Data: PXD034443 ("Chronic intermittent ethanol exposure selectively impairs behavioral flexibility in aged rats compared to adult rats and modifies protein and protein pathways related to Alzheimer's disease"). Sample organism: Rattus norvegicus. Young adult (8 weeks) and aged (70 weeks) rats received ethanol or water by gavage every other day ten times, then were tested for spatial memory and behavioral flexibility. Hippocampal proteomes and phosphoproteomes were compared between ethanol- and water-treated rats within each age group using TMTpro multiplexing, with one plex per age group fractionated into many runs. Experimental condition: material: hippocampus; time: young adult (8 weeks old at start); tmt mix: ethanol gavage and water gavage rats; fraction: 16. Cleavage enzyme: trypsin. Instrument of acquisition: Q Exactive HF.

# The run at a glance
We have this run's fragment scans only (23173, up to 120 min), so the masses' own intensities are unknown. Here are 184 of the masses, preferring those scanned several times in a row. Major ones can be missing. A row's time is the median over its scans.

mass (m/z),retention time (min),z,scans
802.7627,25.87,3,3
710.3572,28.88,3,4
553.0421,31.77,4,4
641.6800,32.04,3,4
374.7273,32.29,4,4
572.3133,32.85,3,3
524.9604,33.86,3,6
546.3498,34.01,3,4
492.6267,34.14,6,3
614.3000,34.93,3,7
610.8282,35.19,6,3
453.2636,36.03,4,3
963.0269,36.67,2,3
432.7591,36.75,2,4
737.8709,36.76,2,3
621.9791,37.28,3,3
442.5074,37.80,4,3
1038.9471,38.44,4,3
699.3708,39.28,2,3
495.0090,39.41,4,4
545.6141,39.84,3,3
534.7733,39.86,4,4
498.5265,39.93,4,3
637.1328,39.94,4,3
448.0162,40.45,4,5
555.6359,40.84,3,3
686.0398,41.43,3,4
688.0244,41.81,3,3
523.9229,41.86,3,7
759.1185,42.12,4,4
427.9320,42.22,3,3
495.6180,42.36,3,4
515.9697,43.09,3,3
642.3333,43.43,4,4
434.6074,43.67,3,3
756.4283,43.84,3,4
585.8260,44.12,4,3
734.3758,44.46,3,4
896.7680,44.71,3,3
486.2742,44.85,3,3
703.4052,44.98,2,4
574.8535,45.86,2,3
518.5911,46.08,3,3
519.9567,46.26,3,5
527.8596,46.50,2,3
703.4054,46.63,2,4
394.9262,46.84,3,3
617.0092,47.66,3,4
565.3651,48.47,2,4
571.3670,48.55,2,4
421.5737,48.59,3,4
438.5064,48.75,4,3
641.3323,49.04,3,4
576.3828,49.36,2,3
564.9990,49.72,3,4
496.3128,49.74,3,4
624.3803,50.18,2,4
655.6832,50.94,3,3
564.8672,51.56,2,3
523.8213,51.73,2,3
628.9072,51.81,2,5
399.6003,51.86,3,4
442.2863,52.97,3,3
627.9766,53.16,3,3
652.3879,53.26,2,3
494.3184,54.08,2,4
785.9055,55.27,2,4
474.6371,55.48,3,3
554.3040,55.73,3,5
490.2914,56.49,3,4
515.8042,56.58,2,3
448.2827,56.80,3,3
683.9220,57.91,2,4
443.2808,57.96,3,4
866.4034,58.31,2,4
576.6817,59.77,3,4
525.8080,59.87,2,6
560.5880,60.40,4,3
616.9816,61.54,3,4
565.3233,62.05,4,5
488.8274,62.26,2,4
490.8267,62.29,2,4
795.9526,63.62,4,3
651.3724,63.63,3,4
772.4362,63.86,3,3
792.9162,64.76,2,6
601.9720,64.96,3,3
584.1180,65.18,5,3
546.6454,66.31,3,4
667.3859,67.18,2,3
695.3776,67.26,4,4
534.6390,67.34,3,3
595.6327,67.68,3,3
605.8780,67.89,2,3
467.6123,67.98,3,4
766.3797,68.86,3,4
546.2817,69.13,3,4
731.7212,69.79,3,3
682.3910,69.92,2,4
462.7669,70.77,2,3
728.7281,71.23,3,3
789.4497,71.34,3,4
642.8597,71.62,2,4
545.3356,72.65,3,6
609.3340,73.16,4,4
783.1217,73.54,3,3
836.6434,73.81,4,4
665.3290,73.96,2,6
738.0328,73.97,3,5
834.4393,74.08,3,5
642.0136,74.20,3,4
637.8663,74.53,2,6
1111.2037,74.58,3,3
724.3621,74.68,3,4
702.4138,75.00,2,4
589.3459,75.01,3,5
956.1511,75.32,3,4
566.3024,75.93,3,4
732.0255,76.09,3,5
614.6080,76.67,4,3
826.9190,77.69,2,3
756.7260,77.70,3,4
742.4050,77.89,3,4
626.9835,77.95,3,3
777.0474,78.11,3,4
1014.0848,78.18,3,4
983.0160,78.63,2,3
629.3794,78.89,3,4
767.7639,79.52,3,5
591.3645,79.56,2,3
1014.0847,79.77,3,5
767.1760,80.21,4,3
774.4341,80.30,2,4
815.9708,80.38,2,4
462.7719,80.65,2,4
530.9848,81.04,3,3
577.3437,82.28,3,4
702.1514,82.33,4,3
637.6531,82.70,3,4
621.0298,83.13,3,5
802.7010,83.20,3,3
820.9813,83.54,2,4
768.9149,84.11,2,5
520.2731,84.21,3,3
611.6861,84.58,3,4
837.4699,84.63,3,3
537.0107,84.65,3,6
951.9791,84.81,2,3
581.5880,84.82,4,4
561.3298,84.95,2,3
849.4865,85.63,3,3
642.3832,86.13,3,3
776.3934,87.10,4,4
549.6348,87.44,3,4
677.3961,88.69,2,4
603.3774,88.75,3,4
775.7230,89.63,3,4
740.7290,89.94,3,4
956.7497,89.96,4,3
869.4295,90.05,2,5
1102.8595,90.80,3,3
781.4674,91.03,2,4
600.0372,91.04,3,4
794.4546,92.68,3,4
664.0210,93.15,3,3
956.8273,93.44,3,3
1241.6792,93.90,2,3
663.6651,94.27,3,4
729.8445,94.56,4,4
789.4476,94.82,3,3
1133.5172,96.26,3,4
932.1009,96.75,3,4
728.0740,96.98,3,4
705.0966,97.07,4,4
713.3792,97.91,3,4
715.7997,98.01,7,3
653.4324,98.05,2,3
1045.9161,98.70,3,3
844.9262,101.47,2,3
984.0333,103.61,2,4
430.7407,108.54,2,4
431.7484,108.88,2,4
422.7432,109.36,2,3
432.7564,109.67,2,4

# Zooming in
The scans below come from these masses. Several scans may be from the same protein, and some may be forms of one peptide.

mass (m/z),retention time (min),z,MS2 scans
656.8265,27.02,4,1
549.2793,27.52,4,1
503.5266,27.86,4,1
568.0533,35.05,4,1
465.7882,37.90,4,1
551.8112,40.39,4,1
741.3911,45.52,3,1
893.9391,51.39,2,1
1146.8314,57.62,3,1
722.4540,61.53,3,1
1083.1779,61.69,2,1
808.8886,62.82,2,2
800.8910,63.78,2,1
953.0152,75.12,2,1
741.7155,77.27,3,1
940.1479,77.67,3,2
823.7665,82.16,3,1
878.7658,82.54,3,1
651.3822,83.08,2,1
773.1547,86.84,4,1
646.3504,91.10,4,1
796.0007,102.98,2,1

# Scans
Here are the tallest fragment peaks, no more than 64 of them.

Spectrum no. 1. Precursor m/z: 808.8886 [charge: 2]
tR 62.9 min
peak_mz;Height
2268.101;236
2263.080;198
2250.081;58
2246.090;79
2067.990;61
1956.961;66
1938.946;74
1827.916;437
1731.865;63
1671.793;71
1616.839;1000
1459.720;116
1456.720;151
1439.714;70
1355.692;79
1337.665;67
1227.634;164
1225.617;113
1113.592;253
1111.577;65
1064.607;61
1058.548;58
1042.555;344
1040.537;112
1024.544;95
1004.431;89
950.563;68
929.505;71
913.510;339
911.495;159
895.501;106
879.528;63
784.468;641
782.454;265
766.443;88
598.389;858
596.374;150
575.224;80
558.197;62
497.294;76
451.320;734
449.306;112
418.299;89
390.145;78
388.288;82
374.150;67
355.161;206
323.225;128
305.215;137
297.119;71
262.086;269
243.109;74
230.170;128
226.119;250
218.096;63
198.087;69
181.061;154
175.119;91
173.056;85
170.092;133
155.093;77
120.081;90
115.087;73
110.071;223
Suggested sequence: NM[Oxidation]QNAEEWFK[TMTpro]
Assignment confidence: 0.99
Protein: Neurofilament light polypeptide (Nefl, P19527)
What each peak is: y1 at 451.320, y2 at 598.389, y3 at 784.468, y4 at 913.510, y5 at 1042.555, y6 at 1113.592, y7 at 1227.634, y8 at 1355.692, b2 at 262.086, b3 at 390.145, b5 at 575.224, y4-H2O at 895.501, y5-H2O at 1024.544, b2-CH4SO at 198.087, b5-NH3 at 558.197, immonium F at 120.081, tag ion at 305.215

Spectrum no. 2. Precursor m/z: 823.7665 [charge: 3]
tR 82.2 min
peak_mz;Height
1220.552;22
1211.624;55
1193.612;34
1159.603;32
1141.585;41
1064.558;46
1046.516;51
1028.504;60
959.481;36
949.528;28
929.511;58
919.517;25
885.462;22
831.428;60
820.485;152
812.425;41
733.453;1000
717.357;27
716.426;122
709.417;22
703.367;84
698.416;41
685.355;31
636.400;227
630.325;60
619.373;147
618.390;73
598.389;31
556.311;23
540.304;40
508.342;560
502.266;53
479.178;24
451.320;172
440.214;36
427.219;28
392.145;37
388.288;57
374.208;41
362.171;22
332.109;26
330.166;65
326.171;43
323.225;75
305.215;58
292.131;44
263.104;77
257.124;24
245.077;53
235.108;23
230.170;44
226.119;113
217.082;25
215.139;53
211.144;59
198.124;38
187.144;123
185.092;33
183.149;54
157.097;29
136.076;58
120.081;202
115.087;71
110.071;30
Suggested sequence: TLDPLYQQSLVFDESPQGK[TMTpro]
Assignment confidence: 0.99
Protein: Regulating synaptic membrane exocytosis protein 1 (Rims1, Q9JIR4)
What each peak is: y1 at 451.320, y2 at 508.342, y3 at 636.400, y4 at 733.453, y5 at 820.485, y6 at 949.528, y7 at 1064.558, y8 at 1211.624, b2 at 215.139, b3 at 330.166, b4 at 427.219, b5 at 540.304, b6 at 703.367, b7 at 831.428, b8 at 959.481, b9 at 1046.516, b10 at 1159.603, y3-H2O at 618.390, y3-NH3 at 619.373, y4-NH3 at 716.426, y8-H2O at 1193.612, b6-H2O at 685.355, b9-H2O at 1028.504, b10-H2O at 1141.585, a2 at 187.144, int(SP-CO) at 157.097, int(PL-CO) at 183.149, int(SP) at 185.092, int(PQ-CO) at 198.124, int(PL) at 211.144, int(ES) at 217.082, int(PQ) at 226.119, int(FD-CO) at 235.108, int(DE) at 245.077, int(QQ) at 257.124, int(FD) at 263.104, int(YQ) at 292.131, int(LDP) at 326.171, int(DES) at 332.109, int(VFD) at 362.171, int(PLY) at 374.208, int(FDE) at 392.145, int(FDES) at 479.178, int(PLYQ) at 502.266, int(PLYQQ) at 630.325, int(PLYQQS) at 717.357, immonium F at 120.081, immonium Y at 136.076, tag ion at 305.215

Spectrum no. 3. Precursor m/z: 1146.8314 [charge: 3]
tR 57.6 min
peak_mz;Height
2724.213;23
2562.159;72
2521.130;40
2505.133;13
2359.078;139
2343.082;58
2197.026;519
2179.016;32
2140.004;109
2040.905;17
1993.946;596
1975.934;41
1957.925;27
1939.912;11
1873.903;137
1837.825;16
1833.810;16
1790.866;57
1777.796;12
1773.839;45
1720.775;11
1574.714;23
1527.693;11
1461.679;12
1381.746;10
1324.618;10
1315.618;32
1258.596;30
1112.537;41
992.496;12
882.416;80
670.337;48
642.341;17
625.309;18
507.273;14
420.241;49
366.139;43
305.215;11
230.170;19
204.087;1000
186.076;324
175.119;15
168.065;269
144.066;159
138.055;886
Suggested sequence: [TMTpro]-DSYPDGN[Glycan:HexNAc5Hex3Fuc1]ITWYR
Assignment confidence: 0.90
Protein: CD166 antigen (Alcam, O35112)
What each peak is: y1 at 175.119, y4 at 625.309, b1 at 420.241, b2 at 507.273, b3 at 670.337, b5 at 882.416, a3 at 642.341, HexNAc fragment at 138.055, HexNAc fragment at 144.066, HexNAc-2H2O at 168.065, HexNAc-H2O at 186.076, HexNAc at 204.087, HexHexNAc at 366.139, Y0 at 1790.866, Y1 at 1993.946, Y1+Fuc at 2140.004, Y2 at 2197.026, Y2+Fuc at 2343.082, Y3 at 2359.078, Y4 at 2521.130, tag ion at 305.215

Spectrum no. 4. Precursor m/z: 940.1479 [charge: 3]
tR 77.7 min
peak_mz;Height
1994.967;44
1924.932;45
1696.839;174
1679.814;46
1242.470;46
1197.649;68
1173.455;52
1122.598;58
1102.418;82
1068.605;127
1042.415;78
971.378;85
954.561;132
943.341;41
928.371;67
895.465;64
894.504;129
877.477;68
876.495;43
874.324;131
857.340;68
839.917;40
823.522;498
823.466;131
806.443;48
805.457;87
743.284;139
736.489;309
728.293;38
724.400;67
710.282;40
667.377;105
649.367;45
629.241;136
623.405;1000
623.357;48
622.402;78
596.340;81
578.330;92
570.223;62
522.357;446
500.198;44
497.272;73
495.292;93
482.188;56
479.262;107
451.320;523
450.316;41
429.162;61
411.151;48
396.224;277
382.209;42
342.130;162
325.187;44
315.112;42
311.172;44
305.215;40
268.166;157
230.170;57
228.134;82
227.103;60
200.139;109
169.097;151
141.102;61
Suggested sequence: NLPAVQTVAPMPEDSAENMSITAK[TMTpro]
Assignment confidence: 0.99
Protein: Neurobeachin (Nbea, A0A8I6AP41)
What each peak is: y1 at 451.320, y2 at 522.357, y3 at 623.405, y4 at 736.489, y5 at 823.522, y6 at 954.561, y7 at 1068.605, y8 at 1197.649, y13 at 1696.839, y15 at 1924.932, b2 at 228.134, b3 at 325.187, b4 at 396.224, b5 at 495.292, b6 at 623.357, b7 at 724.400, b8 at 823.466, b9 at 894.504, b11 at 1122.598, y13-NH3 at 1679.814, y13-H2O^2+ at 839.917, b8-H2O at 805.457, b8-NH3 at 806.443, b9-H2O at 876.495, b9-NH3 at 877.477, a2 at 200.139, int(PA-CO) at 141.102, int(PA) at 169.097, int(PE) at 227.103, int(PAV) at 268.166, int(PED) at 342.130, int(PEDS) at 429.162, int(PAVQT) at 497.272, int(PEDSA) at 500.198, int(PMPED) at 570.223, int(PAVQTV) at 596.340, int(PEDSAE) at 629.241, tag ion at 305.215

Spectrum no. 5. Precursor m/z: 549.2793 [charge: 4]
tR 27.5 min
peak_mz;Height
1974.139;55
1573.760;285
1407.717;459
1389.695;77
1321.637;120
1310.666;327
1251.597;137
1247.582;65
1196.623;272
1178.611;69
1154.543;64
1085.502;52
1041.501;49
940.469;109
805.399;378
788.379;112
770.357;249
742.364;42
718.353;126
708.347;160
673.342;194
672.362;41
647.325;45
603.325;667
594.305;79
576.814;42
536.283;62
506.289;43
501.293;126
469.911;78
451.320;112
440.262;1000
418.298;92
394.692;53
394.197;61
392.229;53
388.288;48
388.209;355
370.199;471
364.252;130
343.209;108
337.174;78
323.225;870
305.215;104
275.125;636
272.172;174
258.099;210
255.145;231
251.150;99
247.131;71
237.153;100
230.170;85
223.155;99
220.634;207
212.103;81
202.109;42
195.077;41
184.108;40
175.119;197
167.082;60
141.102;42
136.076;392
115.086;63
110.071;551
Suggested sequence: [TMTpro]-HHIIGDNPNSSDYPAPR
Assignment confidence: 0.90
Protein: Neurobeachin (Nbea, A0A8I6AP41)
What each peak is: y1 at 175.119, y2 at 272.172, y3 at 343.209, y4 at 440.262, y4^2+ at 220.634, y5 at 603.325, y6 at 718.353, y2-NH3 at 255.145, y10-H2O at 1085.502, b12-H2O at 1573.760, immonium H at 110.071, immonium Y at 136.076, tag ion at 305.215

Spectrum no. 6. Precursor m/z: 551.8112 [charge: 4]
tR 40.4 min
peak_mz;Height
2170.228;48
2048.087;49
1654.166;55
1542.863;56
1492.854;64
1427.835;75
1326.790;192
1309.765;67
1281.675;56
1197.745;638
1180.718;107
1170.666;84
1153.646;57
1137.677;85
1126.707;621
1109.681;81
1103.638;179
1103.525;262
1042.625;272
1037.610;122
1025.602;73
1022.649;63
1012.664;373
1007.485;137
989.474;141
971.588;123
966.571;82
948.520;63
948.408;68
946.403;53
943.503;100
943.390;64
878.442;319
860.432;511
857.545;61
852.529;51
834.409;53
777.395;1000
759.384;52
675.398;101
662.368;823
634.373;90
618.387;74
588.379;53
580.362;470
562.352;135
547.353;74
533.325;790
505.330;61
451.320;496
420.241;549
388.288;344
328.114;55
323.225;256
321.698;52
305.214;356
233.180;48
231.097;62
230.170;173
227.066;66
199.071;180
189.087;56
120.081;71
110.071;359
Suggested sequence: [TMTpro]-DLEDTEANK[TMTpro]EK[TMTpro]
Assignment confidence: 0.99
Protein: Structural maintenance of chromosomes protein 3 (Smc3, P97690)
What each peak is: y1 at 451.320, y2 at 580.362, y3 at 1012.664, y4 at 1126.707, y5 at 1197.745, y6 at 1326.790, y7 at 1427.835, y8 at 1542.863, b1 at 420.241, b2 at 533.325, b3 at 662.368, b4 at 777.395, b5 at 878.442, b6 at 1007.485, y2-H2O at 562.352, y4-NH3 at 1109.681, y5-NH3 at 1180.718, y6-NH3 at 1309.765, b4-H2O at 759.384, b5-H2O at 860.432, b6-H2O at 989.474, a2 at 505.330, a3 at 634.373, int(TE) at 231.097, int(NK[TMTpro]) at 547.353, int(ANK[TMTpro]) at 618.387, tag ion at 305.214

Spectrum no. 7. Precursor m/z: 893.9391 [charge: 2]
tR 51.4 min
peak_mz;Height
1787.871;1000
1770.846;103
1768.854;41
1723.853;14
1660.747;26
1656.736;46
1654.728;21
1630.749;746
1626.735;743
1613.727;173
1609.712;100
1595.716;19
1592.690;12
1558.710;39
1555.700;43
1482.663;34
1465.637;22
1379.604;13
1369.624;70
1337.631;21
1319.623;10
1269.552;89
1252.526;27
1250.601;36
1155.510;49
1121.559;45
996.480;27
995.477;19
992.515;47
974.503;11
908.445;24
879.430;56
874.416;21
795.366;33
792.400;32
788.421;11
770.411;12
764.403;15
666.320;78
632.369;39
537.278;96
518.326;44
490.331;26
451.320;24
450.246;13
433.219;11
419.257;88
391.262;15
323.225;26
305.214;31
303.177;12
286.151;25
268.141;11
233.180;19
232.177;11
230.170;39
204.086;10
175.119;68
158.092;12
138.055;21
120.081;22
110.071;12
Suggested sequence: [TMTpro]-NVNC[Carbamidomethyl]SIEESFQR
Assignment confidence: 0.99
Protein: Hydroxymethylglutaryl-CoA lyase, mitochondrial (Hmgcl, P97519)
What each peak is: y1 at 175.119, y2 at 303.177, y3 at 450.246, y4 at 537.278, y5 at 666.320, y6 at 795.366, y7 at 908.445, y8 at 995.477, y9 at 1155.510, y10 at 1269.552, b1 at 419.257, b2 at 518.326, b3 at 632.369, b4 at 792.400, b5 at 879.430, b6 at 992.515, b7 at 1121.559, b8 at 1250.601, b9 at 1337.631, y1-NH3 at 158.092, y2-NH3 at 286.151, y3-NH3 at 433.219, y10-NH3 at 1252.526, b6-H2O at 974.503, b9-H2O at 1319.623, a1 at 391.262, a2 at 490.331, a4 at 764.403, immonium F at 120.081, tag ion at 305.214

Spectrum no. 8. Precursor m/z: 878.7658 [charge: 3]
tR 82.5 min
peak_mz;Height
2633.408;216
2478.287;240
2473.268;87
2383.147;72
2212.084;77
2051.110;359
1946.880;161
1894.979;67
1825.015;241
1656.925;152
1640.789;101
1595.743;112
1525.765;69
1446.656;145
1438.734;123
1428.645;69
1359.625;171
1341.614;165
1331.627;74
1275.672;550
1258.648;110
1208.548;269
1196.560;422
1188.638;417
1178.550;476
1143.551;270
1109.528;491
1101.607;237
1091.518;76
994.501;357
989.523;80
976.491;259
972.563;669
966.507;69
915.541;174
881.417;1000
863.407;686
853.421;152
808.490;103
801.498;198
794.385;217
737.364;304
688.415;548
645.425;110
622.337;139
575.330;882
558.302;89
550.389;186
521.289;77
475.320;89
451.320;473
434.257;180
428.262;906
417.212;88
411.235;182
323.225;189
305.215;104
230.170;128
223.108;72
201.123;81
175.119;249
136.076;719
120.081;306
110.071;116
Suggested sequence: [TMTpro]-ESTDGSIN[Deamidated]SYSSEGNLIFPGVR
Assignment confidence: 0.99
Protein: Regulating synaptic membrane exocytosis protein 1 (Rims1, Q9JIR4)
What each peak is: y1 at 175.119, y4 at 428.262, y5 at 575.330, y6 at 688.415, y7 at 801.498, y8 at 915.541, y9 at 972.563, y10 at 1101.607, y11 at 1188.638, y12 at 1275.672, y13 at 1438.734, y14 at 1525.765, y15 at 1640.789, b1 at 434.257, b2 at 521.289, b3 at 622.337, b4 at 737.364, b5 at 794.385, b6 at 881.417, b7 at 994.501, b8 at 1109.528, b9 at 1196.560, b10 at 1359.625, b11 at 1446.656, b16 at 1946.880, y4-NH3 at 411.235, y5-NH3 at 558.302, y12-NH3 at 1258.648, b6-H2O at 863.407, b7-H2O at 976.491, b8-H2O at 1091.518, b9-H2O at 1178.550, b10-H2O at 1341.614, b11-H2O at 1428.645, a6 at 853.421, a7 at 966.507, a10 at 1331.627, int(SI) at 201.123, immonium F at 120.081, immonium Y at 136.076, tag ion at 305.215

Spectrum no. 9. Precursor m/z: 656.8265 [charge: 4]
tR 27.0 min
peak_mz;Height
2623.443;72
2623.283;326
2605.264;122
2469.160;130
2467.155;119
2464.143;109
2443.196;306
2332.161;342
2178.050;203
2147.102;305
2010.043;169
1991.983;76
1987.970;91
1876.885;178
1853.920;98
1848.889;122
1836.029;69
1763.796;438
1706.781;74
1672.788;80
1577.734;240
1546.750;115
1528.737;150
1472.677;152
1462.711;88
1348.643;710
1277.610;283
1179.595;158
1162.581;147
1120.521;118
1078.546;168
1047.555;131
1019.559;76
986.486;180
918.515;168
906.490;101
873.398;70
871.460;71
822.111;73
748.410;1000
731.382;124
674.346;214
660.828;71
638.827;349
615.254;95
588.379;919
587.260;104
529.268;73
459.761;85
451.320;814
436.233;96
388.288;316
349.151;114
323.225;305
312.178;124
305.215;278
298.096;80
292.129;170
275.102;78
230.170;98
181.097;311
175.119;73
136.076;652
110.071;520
Suggested sequence: YQGEHK[TMTpro]DDAPTC[Carbamidomethyl]GIC[Carbamidomethyl]HK[TMTpro]
Assignment confidence: 0.99
Protein: Regulating synaptic membrane exocytosis protein 1 (Rims1, Q9JIR4)
What each peak is: y1 at 451.320, y2 at 588.379, y3 at 748.410, y5 at 918.515, y5^2+ at 459.761, y6 at 1078.546, y7 at 1179.595, y8^2+ at 638.827, y9^2+ at 674.346, y10 at 1462.711, y11 at 1577.734, y12 at 2010.043, y13 at 2147.102, b2 at 292.129, b3 at 349.151, b5 at 615.254, b6 at 1047.555, b7 at 1162.581, b8 at 1277.610, b9 at 1348.643, b11 at 1546.750, b12 at 1706.781, b13 at 1763.796, b14 at 1876.885, y3-NH3 at 731.382, y16-H2O at 2443.196, b2-NH3 at 275.102, b11-H2O at 1528.737, b13-H2O^2+ at 873.398, a5 at 587.260, a6 at 1019.559, a14 at 1848.889, int(C[Carbamidomethyl]H) at 298.096, immonium H at 110.071, immonium Y at 136.076, tag ion at 305.215

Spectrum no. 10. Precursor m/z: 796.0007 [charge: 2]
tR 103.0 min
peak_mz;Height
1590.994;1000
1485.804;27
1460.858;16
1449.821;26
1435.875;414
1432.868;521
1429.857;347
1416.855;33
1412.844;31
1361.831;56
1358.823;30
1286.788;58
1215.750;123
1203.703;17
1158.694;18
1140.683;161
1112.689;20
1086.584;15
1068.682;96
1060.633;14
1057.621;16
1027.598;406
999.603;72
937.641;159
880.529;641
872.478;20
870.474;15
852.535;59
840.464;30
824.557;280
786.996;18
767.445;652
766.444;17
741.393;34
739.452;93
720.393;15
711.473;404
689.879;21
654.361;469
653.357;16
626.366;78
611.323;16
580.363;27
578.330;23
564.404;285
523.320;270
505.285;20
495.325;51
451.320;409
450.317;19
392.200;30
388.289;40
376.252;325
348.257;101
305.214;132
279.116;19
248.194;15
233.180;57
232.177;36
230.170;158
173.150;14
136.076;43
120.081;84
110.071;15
Suggested sequence: [TMTpro]-AFMLLFLK[TMTpro]
Assignment confidence: 0.99
Protein: Neurobeachin (Nbea, A0A8I6AP41)
What each peak is: y1 at 451.320, y2 at 564.404, y3 at 711.473, y4 at 824.557, y5 at 937.641, y6 at 1068.682, y7 at 1215.750, b1 at 376.252, b2 at 523.320, b3 at 654.361, b4 at 767.445, b5 at 880.529, b6 at 1027.598, b7 at 1140.683, a1 at 348.257, a2 at 495.325, a3 at 626.366, a4 at 739.452, a5 at 852.535, a6 at 999.603, a7 at 1112.689, prec-H2O^2+ at 786.996, prec at 1590.994, int(FM) at 279.116, int(FML) at 392.200, int(FMLL) at 505.285, immonium F at 120.081, tag ion at 305.214

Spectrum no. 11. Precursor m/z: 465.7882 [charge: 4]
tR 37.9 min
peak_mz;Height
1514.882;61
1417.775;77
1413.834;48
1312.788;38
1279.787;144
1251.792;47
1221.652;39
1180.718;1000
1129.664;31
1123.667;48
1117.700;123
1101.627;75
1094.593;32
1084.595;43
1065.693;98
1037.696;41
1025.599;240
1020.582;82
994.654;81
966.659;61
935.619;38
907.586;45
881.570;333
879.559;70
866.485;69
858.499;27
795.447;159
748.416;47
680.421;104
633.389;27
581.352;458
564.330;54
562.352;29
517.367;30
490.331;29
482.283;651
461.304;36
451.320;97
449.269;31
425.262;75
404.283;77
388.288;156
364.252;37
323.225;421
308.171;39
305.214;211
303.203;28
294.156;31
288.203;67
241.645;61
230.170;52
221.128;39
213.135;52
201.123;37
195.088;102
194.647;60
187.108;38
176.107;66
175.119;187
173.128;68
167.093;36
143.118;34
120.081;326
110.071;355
Suggested sequence: [TMTpro]-K[TMTpro]GSLADVVGHLR
Assignment confidence: 0.99
Protein: Regulating synaptic membrane exocytosis protein 1 (Rims1, Q9JIR4)
What each peak is: y1 at 175.119, y2 at 288.203, y3 at 425.262, y3^2+ at 213.135, y4 at 482.283, y4^2+ at 241.645, y5 at 581.352, y6 at 680.421, y7 at 795.447, y8 at 866.485, b3 at 881.570, b4 at 994.654, b5 at 1065.693, b6 at 1180.718, b7 at 1279.787, y5-NH3 at 564.330, a4 at 966.659, a5 at 1037.696, a7 at 1251.792, int(GH-CO) at 167.093, int(SL-CO) at 173.128, int(GH) at 195.088, int(SL) at 201.123, int(VGH) at 294.156, int(GHL) at 308.171, immonium H at 110.071, tag ion at 305.214

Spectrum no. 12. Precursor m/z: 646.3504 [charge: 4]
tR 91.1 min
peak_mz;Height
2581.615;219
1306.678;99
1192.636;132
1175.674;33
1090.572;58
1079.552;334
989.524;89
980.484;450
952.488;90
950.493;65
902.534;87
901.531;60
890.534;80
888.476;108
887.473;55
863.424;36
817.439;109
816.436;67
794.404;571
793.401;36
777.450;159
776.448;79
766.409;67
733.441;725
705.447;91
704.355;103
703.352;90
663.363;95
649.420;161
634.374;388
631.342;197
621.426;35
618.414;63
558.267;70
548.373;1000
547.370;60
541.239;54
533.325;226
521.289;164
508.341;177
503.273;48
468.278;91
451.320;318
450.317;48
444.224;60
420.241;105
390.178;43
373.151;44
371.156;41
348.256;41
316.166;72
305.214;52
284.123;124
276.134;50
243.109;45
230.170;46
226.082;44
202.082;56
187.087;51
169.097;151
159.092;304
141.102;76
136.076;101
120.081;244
Suggested sequence: [TMTpro]-YYYWVINPADSSGITPK[TMTpro]
Assignment confidence: 0.99
Protein: Neurobeachin (Nbea, A0A8I6AP41)
What each peak is: y1 at 451.320, y2 at 548.373, y3 at 649.420, b1 at 468.278, b2 at 631.342, b3 at 794.404, b4 at 980.484, b5 at 1079.552, b6 at 1192.636, b7 at 1306.678, a3 at 766.409, a4 at 952.488, int(PA-CO) at 141.102, int(PA) at 169.097, int(PAD) at 284.123, int(PADS) at 371.156, immonium Y at 136.076, immonium W at 159.092, tag ion at 305.214

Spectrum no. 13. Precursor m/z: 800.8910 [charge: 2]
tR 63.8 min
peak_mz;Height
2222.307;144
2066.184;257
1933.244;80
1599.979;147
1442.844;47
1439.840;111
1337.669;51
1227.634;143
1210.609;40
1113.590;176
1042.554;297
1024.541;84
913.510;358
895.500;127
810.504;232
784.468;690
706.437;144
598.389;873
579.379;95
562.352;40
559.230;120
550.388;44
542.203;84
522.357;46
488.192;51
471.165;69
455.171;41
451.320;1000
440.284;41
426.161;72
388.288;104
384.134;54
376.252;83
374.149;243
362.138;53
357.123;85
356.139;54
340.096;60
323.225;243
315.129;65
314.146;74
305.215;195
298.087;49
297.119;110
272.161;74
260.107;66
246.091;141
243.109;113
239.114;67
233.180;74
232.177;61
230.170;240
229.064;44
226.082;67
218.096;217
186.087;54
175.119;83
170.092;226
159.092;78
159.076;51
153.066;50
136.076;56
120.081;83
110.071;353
Compared with scan 1, this peptide measures about 16.00 Da lighter. Recurring here: that scan's y1, y2, y3, y4, y5, y6 and y7. Shifted by that mass: scan 1's b2 to 246.091, b3 to 374.149, b5 to 559.230.
Suggested sequence: NMQNAEEWFK[TMTpro]
Assignment confidence: 0.99
Protein: Neurofilament light polypeptide (Nefl, P19527)
What each peak is: y1 at 451.320, y2 at 598.389, y3 at 784.468, y4 at 913.510, y5 at 1042.554, y6 at 1113.590, y7 at 1227.634, b2 at 246.091, b3 at 374.149, b4 at 488.192, b5 at 559.230, y4-H2O at 895.500, y5-H2O at 1024.541, y7-NH3 at 1210.609, y8-H2O at 1337.669, b2-NH3 at 229.064, b3-H2O at 356.139, b3-NH3 at 357.123, b4-NH3 at 471.165, b5-NH3 at 542.203, a2 at 218.096, int(NA) at 186.087, int(QN) at 243.109, int(MQ) at 260.107, int(NAE-H2O) at 297.119, int(QNA) at 314.146, int(NAE) at 315.129, immonium F at 120.081, immonium W at 159.092, tag ion at 305.215

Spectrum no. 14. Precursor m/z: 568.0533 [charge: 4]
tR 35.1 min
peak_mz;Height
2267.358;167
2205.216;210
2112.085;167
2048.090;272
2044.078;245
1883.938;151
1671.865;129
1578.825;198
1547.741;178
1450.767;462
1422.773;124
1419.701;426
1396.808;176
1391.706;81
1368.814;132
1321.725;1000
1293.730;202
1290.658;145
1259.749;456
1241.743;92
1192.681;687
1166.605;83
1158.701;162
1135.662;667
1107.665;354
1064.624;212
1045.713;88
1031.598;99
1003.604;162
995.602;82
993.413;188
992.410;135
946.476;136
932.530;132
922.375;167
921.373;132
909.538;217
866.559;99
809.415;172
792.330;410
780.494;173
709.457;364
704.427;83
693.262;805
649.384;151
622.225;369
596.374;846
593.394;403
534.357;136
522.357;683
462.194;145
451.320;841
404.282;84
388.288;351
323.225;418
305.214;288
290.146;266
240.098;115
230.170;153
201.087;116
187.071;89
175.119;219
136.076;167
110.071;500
Suggested sequence: [TMTpro]-K[TMTpro]EES[Phospho]AGEEQAAK[TMTpro]
Assignment confidence: 0.98
Protein: Neurofilament light polypeptide (Nefl, P19527)
What each peak is: y1 at 451.320, y2 at 522.357, y3 at 593.394, b2 at 866.559, b3 at 995.602, b6 at 1290.658, b7 at 1419.701, y4-NH3 at 704.427, b4-H3PO4 at 1064.624, b5-H3PO4 at 1135.662, b6-H3PO4 at 1192.681, b7-H3PO4 at 1321.725, b8-H3PO4 at 1450.767, b9-H3PO4 at 1578.825, a7 at 1391.706, tag ion at 305.214

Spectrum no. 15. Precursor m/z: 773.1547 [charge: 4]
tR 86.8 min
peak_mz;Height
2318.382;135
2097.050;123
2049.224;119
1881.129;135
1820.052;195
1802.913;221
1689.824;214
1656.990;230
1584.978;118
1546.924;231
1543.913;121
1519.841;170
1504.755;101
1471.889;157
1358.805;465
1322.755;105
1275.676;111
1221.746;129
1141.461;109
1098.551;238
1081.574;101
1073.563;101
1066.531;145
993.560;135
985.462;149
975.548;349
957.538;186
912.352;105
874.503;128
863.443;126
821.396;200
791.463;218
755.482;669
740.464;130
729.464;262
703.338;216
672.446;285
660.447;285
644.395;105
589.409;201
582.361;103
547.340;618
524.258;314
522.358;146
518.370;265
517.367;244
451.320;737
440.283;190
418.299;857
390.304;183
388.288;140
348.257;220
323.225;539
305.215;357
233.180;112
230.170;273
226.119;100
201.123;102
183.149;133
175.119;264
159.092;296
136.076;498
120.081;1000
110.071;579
Suggested sequence: [TMTpro]-IEPFTTFFLNANDGK[TMTpro]FDHPDR
Assignment confidence: 0.99
Protein: Neurobeachin (Nbea, A0A8I6AP41)
What each peak is: y1 at 175.119, y4 at 524.258, y8 at 1275.676, y10 at 1504.755, y12 at 1689.824, y13 at 1802.913, y15 at 2097.050, b1 at 418.299, b2 at 547.340, b3 at 644.395, b4 at 791.463, b6 at 993.560, b5-H2O at 874.503, b6-H2O at 975.548, a1 at 390.304, immonium H at 110.071, immonium F at 120.081, tag ion at 305.215

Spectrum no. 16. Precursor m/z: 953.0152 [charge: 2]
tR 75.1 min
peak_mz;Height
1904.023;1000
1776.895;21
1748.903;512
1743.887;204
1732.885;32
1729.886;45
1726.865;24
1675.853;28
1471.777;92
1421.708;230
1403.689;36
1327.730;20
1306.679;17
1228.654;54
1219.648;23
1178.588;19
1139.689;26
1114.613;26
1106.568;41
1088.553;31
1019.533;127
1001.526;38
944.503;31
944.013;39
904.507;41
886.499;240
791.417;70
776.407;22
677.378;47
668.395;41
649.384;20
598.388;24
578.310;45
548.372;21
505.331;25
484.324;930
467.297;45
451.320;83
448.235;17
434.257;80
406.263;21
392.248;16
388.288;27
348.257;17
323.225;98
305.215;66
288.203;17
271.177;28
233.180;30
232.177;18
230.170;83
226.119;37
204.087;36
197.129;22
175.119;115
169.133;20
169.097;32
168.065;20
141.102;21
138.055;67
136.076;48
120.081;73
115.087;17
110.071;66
Suggested sequence: [TMTpro]-EGSVNLDSISDPVLR
Assignment confidence: 0.99
Protein: Neurobeachin (Nbea, A0A8I6AP41)
What each peak is: y1 at 175.119, y2 at 288.203, y4 at 484.324, y8 at 886.499, y9 at 1001.526, y10 at 1114.613, y11 at 1228.654, y12 at 1327.730, y14 at 1471.777, b1 at 434.257, b3 at 578.310, b4 at 677.378, b5 at 791.417, b6 at 904.507, b7 at 1019.533, b8 at 1106.568, b9 at 1219.648, b10 at 1306.679, b11 at 1421.708, y2-NH3 at 271.177, y4-NH3 at 467.297, b8-H2O at 1088.553, b11-H2O at 1403.689, a1 at 406.263, a4 at 649.384, prec-H2O^2+ at 944.013, prec-NH3^2+ at 944.503, int(PV-CO) at 169.133, int(PV) at 197.129, tag ion at 305.215

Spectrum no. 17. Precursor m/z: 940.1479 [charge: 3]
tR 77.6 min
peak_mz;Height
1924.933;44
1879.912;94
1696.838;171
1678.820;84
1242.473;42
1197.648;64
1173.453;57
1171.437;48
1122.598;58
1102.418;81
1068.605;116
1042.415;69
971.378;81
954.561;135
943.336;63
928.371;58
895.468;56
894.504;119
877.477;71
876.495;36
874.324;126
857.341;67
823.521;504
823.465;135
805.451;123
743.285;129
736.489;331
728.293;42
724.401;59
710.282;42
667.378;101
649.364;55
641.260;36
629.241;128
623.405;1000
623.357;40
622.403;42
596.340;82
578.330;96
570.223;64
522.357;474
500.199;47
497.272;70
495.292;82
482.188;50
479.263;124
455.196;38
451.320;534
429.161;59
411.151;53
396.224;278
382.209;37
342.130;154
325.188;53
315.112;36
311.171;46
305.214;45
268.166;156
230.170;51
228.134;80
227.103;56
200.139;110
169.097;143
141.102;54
Same precursor as scan 4 and at about the same time. Shared peaks include scan 4's y3, y4, y5, y6, y7, y8, y13 and y15.
Suggested sequence: NLPAVQTVAPMPEDSAENMSITAK[TMTpro]
Assignment confidence: 0.99
Protein: Neurobeachin (Nbea, A0A8I6AP41)
What each peak is: y1 at 451.320, y2 at 522.357, y3 at 623.405, y4 at 736.489, y5 at 823.521, y6 at 954.561, y7 at 1068.605, y8 at 1197.648, y13 at 1696.838, y15 at 1924.933, b2 at 228.134, b3 at 325.188, b4 at 396.224, b5 at 495.292, b6 at 623.357, b7 at 724.401, b8 at 823.465, b9 at 894.504, b11 at 1122.598, y13-H2O at 1678.820, b8-H2O at 805.451, b9-H2O at 876.495, b9-NH3 at 877.477, a2 at 200.139, int(PA-CO) at 141.102, int(PA) at 169.097, int(PE) at 227.103, int(PAV) at 268.166, int(PED) at 342.130, int(PEDS) at 429.161, int(PMPE) at 455.196, int(PAVQT) at 497.272, int(PEDSA) at 500.199, int(PMPED) at 570.223, int(PAVQTV) at 596.340, int(PEDSAE) at 629.241, tag ion at 305.214

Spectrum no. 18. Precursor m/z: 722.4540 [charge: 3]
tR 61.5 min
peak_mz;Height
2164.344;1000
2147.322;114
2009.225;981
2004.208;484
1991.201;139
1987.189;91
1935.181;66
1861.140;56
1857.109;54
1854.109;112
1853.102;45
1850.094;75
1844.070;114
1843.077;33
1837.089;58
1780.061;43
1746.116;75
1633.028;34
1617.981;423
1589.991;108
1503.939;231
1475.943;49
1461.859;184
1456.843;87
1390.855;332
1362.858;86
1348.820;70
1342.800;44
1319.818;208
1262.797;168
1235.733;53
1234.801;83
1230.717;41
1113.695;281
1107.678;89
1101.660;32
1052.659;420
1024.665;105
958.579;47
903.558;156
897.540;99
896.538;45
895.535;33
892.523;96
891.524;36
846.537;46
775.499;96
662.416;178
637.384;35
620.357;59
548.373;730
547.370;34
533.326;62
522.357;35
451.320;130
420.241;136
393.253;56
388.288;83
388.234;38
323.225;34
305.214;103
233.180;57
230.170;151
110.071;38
Suggested sequence: [TMTpro]-DLSK[TMTpro]PIGALNPK[TMTpro]
Assignment confidence: 0.99
Protein: Neurobeachin (Nbea, A0A8I6AP41)
What each peak is: y1 at 451.320, y2 at 548.373, y3 at 662.416, y4 at 775.499, y5 at 846.537, y6 at 903.558, y8 at 1113.695, y10 at 1633.028, y11 at 1746.116, b1 at 420.241, b2 at 533.326, b3 at 620.357, b4 at 1052.659, b6 at 1262.797, b7 at 1319.818, b8 at 1390.855, b9 at 1503.939, b10 at 1617.981, a4 at 1024.665, a6 at 1234.801, a8 at 1362.858, a9 at 1475.943, a10 at 1589.991, tag ion at 305.214

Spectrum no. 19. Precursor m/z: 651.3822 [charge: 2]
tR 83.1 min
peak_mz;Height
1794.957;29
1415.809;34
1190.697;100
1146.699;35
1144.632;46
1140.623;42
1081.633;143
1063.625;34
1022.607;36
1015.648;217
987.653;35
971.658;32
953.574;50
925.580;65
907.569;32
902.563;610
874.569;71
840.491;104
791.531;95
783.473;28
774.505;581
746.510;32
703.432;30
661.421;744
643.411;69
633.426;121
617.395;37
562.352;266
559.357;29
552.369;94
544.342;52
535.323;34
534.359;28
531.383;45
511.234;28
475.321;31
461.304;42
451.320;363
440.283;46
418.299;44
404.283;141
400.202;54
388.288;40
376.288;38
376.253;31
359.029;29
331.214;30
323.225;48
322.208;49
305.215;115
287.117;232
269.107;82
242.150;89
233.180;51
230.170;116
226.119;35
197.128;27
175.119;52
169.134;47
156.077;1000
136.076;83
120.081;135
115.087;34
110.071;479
Suggested sequence: [TMTpro]-VGTVLQLMH
Assignment confidence: 0.99
Protein: Neurobeachin (Nbea, A0A8I6AP41)
What each peak is: y1 at 156.077, y2 at 287.117, y3 at 400.202, b1 at 404.283, b2 at 461.304, b3 at 562.352, b4 at 661.421, b5 at 774.505, b6 at 902.563, b7 at 1015.648, b8 at 1146.699, y2-H2O at 269.107, y4-NH3 at 511.234, b3-H2O at 544.342, b4-H2O at 643.411, a1 at 376.288, a3 at 534.359, a4 at 633.426, a5 at 746.510, a6 at 874.569, a7 at 987.653, int(LQ) at 242.150, immonium H at 110.071, tag ion at 305.215

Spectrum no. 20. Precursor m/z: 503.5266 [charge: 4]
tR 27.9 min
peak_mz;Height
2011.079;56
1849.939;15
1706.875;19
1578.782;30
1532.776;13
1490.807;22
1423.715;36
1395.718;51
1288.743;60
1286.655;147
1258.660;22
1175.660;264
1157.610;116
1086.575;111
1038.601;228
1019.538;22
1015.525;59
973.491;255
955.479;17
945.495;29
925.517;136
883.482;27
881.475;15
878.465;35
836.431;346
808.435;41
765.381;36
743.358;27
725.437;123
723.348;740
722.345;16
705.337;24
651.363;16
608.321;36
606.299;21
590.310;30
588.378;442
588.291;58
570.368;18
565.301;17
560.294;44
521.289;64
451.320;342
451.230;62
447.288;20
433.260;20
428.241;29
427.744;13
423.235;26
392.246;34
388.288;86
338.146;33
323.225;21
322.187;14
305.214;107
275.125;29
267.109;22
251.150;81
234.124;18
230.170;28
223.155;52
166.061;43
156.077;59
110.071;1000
Suggested sequence: [TMTpro]-SESDIHLAEHHK[TMTpro]
Assignment confidence: 0.99
Protein: Neurobeachin (Nbea, A0A8I6AP41)
What each peak is: y1 at 451.320, y2 at 588.378, y3 at 725.437, y4^2+ at 427.744, y5 at 925.517, y6 at 1038.601, y7 at 1175.660, y8 at 1288.743, y10 at 1490.807, b1 at 392.246, b2 at 521.289, b3 at 608.321, b4 at 723.348, b5 at 836.431, b6 at 973.491, b7 at 1086.575, b8 at 1157.610, b9 at 1286.655, b10 at 1423.715, y2-H2O at 570.368, b3-H2O at 590.310, b4-H2O at 705.337, b6-H2O at 955.479, a5 at 808.435, a6 at 945.495, a9 at 1258.660, a10 at 1395.718, prec at 2011.079, int(IH-CO) at 223.155, int(IH) at 251.150, int(EH) at 267.109, int(HH) at 275.125, int(HLA) at 322.187, int(AEH) at 338.146, int(HLAE) at 451.230, immonium H at 110.071, tag ion at 305.214

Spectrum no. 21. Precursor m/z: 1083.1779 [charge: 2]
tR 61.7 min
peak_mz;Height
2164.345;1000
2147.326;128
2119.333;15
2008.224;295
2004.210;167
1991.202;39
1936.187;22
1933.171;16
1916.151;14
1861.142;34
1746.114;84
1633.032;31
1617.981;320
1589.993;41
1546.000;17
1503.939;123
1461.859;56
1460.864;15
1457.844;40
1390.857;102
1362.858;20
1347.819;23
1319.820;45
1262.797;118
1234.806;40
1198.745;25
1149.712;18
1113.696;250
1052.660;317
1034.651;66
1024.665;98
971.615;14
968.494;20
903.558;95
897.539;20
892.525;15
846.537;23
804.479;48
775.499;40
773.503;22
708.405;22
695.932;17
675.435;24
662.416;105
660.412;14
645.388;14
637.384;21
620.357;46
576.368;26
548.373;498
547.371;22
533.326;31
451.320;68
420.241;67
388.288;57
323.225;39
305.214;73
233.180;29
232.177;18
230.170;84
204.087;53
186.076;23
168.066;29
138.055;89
Same neutral mass as scan 18, in a different charge state and at about the same time. Recurring here: that scan's y2, y3, y4, y5, y6, y8, y10 and y11.
Suggested sequence: [TMTpro]-DLSK[TMTpro]PIGALNPK[TMTpro]
Assignment confidence: 0.99
Protein: Neurobeachin (Nbea, A0A8I6AP41)
What each peak is: y1 at 451.320, y2 at 548.373, y3 at 662.416, y4 at 775.499, y5 at 846.537, y6 at 903.558, y8 at 1113.696, y9 at 1546.000, y9^2+ at 773.503, y10 at 1633.032, y11 at 1746.114, b1 at 420.241, b2 at 533.326, b3 at 620.357, b4 at 1052.660, b5 at 1149.712, b6 at 1262.797, b7 at 1319.820, b7^2+ at 660.412, b8 at 1390.857, b8^2+ at 695.932, b9 at 1503.939, b10 at 1617.981, y3-NH3 at 645.388, b4-H2O at 1034.651, a4 at 1024.665, a6 at 1234.806, a8 at 1362.858, a10 at 1589.993, tag ion at 305.214

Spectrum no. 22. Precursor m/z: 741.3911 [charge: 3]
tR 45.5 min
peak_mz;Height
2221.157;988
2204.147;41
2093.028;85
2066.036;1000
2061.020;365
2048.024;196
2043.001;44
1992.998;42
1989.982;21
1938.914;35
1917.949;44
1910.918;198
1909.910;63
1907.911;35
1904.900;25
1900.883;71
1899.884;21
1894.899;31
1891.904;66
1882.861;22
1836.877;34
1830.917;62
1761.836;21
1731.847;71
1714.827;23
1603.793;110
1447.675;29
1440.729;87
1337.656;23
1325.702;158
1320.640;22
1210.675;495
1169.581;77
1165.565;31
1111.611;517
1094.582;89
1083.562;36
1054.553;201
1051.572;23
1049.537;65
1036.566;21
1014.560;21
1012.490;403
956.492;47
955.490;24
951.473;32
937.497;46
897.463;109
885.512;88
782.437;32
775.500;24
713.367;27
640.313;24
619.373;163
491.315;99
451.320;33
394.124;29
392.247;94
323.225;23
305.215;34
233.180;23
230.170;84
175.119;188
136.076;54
Suggested sequence: [TMTpro]-SVQYDDVPEYK[TMTpro]DR
Assignment confidence: 0.99
Protein: CD166 antigen (Alcam, O35112)
What each peak is: y1 at 175.119, y4 at 885.512, y5 at 1014.560, y6 at 1111.611, y7 at 1210.675, y8 at 1325.702, y9 at 1440.729, y10 at 1603.793, y11 at 1731.847, y12 at 1830.917, b1 at 392.247, b2 at 491.315, b3 at 619.373, b4 at 782.437, b5 at 897.463, b6 at 1012.490, b9 at 1337.656, y6-NH3 at 1094.582, y11-NH3 at 1714.827, int(YDD) at 394.124, int(PEYK[TMTpro]D) at 937.497, immonium Y at 136.076, tag ion at 305.215

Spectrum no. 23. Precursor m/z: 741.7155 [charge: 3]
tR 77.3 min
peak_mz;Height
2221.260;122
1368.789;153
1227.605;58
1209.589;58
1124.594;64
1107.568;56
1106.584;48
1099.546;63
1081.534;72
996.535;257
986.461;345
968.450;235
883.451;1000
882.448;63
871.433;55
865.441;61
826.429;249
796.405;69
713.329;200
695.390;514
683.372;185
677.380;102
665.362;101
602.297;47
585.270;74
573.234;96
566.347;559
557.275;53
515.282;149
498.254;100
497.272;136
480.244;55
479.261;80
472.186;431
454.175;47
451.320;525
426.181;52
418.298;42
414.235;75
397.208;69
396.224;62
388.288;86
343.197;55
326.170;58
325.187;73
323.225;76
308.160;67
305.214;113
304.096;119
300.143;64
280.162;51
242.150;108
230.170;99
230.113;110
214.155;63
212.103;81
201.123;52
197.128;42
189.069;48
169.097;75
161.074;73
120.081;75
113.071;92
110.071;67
Suggested sequence: QTLATPAMGDIQIGMEDK[TMTpro]
Assignment confidence: 0.99
Protein: Regulating synaptic membrane exocytosis protein 1 (Rims1, Q9JIR4)
What each peak is: y1 at 451.320, y2 at 566.347, y3 at 695.390, y4 at 826.429, y5 at 883.451, y6 at 996.535, y7 at 1124.594, b2 at 230.113, b3 at 343.197, b4 at 414.235, b5 at 515.282, b7 at 683.372, b9 at 871.433, b10 at 986.461, b11 at 1099.546, b12 at 1227.605, y3-H2O at 677.380, y5-H2O at 865.441, y7-H2O at 1106.584, y7-NH3 at 1107.568, b2-H2O at 212.103, b3-H2O at 325.187, b3-NH3 at 326.170, b4-H2O at 396.224, b4-NH3 at 397.208, b5-H2O at 497.272, b5-NH3 at 498.254, b7-H2O at 665.362, b8-H2O at 796.405, b10-H2O at 968.450, b11-H2O at 1081.534, b12-H2O at 1209.589, int(MG-CO) at 161.074, int(PA) at 169.097, int(MG) at 189.069, int(IQ-CO) at 214.155, int(IQ) at 242.150, int(MGD) at 304.096, int(PAMGD) at 472.186, int(PAMGDI) at 585.270, tag ion at 305.214

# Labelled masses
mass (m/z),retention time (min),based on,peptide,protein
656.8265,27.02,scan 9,YQGEHK[TMTpro]DDAPTC[Carbamidomethyl]GIC[Carbamidomethyl]HK[TMTpro],Rims1
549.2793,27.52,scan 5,[TMTpro]-HHIIGDNPNSSDYPAPR,Nbea
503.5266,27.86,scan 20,[TMTpro]-SESDIHLAEHHK[TMTpro],Nbea
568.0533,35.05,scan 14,[TMTpro]-K[TMTpro]EES[Phospho]AGEEQAAK[TMTpro],Nefl
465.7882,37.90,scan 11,[TMTpro]-K[TMTpro]GSLADVVGHLR,Rims1
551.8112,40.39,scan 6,[TMTpro]-DLEDTEANK[TMTpro]EK[TMTpro],Smc3
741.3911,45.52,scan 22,[TMTpro]-SVQYDDVPEYK[TMTpro]DR,Alcam
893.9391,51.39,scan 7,[TMTpro]-NVNC[Carbamidomethyl]SIEESFQR,Hmgcl
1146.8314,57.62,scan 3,[TMTpro]-DSYPDGN[Glycan:HexNAc5Hex3Fuc1]ITWYR,Alcam
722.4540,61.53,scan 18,[TMTpro]-DLSK[TMTpro]PIGALNPK[TMTpro],Nbea
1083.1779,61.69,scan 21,[TMTpro]-DLSK[TMTpro]PIGALNPK[TMTpro],Nbea
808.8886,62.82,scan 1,NM[Oxidation]QNAEEWFK[TMTpro],Nefl
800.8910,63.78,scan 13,NMQNAEEWFK[TMTpro],Nefl
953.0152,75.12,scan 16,[TMTpro]-EGSVNLDSISDPVLR,Nbea
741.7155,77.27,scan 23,QTLATPAMGDIQIGMEDK[TMTpro],Rims1
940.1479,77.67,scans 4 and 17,NLPAVQTVAPMPEDSAENMSITAK[TMTpro],Nbea
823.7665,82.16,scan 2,TLDPLYQQSLVFDESPQGK[TMTpro],Rims1
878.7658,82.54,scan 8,[TMTpro]-ESTDGSIN[Deamidated]SYSSEGNLIFPGVR,Rims1
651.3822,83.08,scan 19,[TMTpro]-VGTVLQLMH,Nbea
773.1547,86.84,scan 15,[TMTpro]-IEPFTTFFLNANDGK[TMTpro]FDHPDR,Nbea
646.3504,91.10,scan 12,[TMTpro]-YYYWVINPADSSGITPK[TMTpro],Nbea
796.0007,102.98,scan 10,[TMTpro]-AFMLLFLK[TMTpro],Nbea

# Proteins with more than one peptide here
- Scans 1, 13 and 14: 2 peptides of Neurofilament light polypeptide (Nefl, P19527). These scans cover residues 273-282 and 528-539 of its 542 residues.
- Scans 2, 8, 9, 11 and 23: 5 peptides of Regulating synaptic membrane exocytosis protein 1 (Rims1, Q9JIR4). These scans cover residues 128-144, 654-665, 1411-1432, 1455-1472 and 1522-1540 of its 1615 residues.
- Scans 3 and 22: 2 peptides of CD166 antigen (Alcam, O35112). These scans cover residues 77-89 and 161-172 of its 583 residues.
- Scans 4, 5, 10, 12, 15, 16, 17, 18, 19, 20 and 21: 9 peptides of Neurobeachin (Nbea, A0A8I6AP41). These scans cover residues 412-423, 629-637, 641-657, 674-681, 1853-1876, 2331-2342, 2381-2401, 2513-2527 and 2767-2783 of its 2956 residues.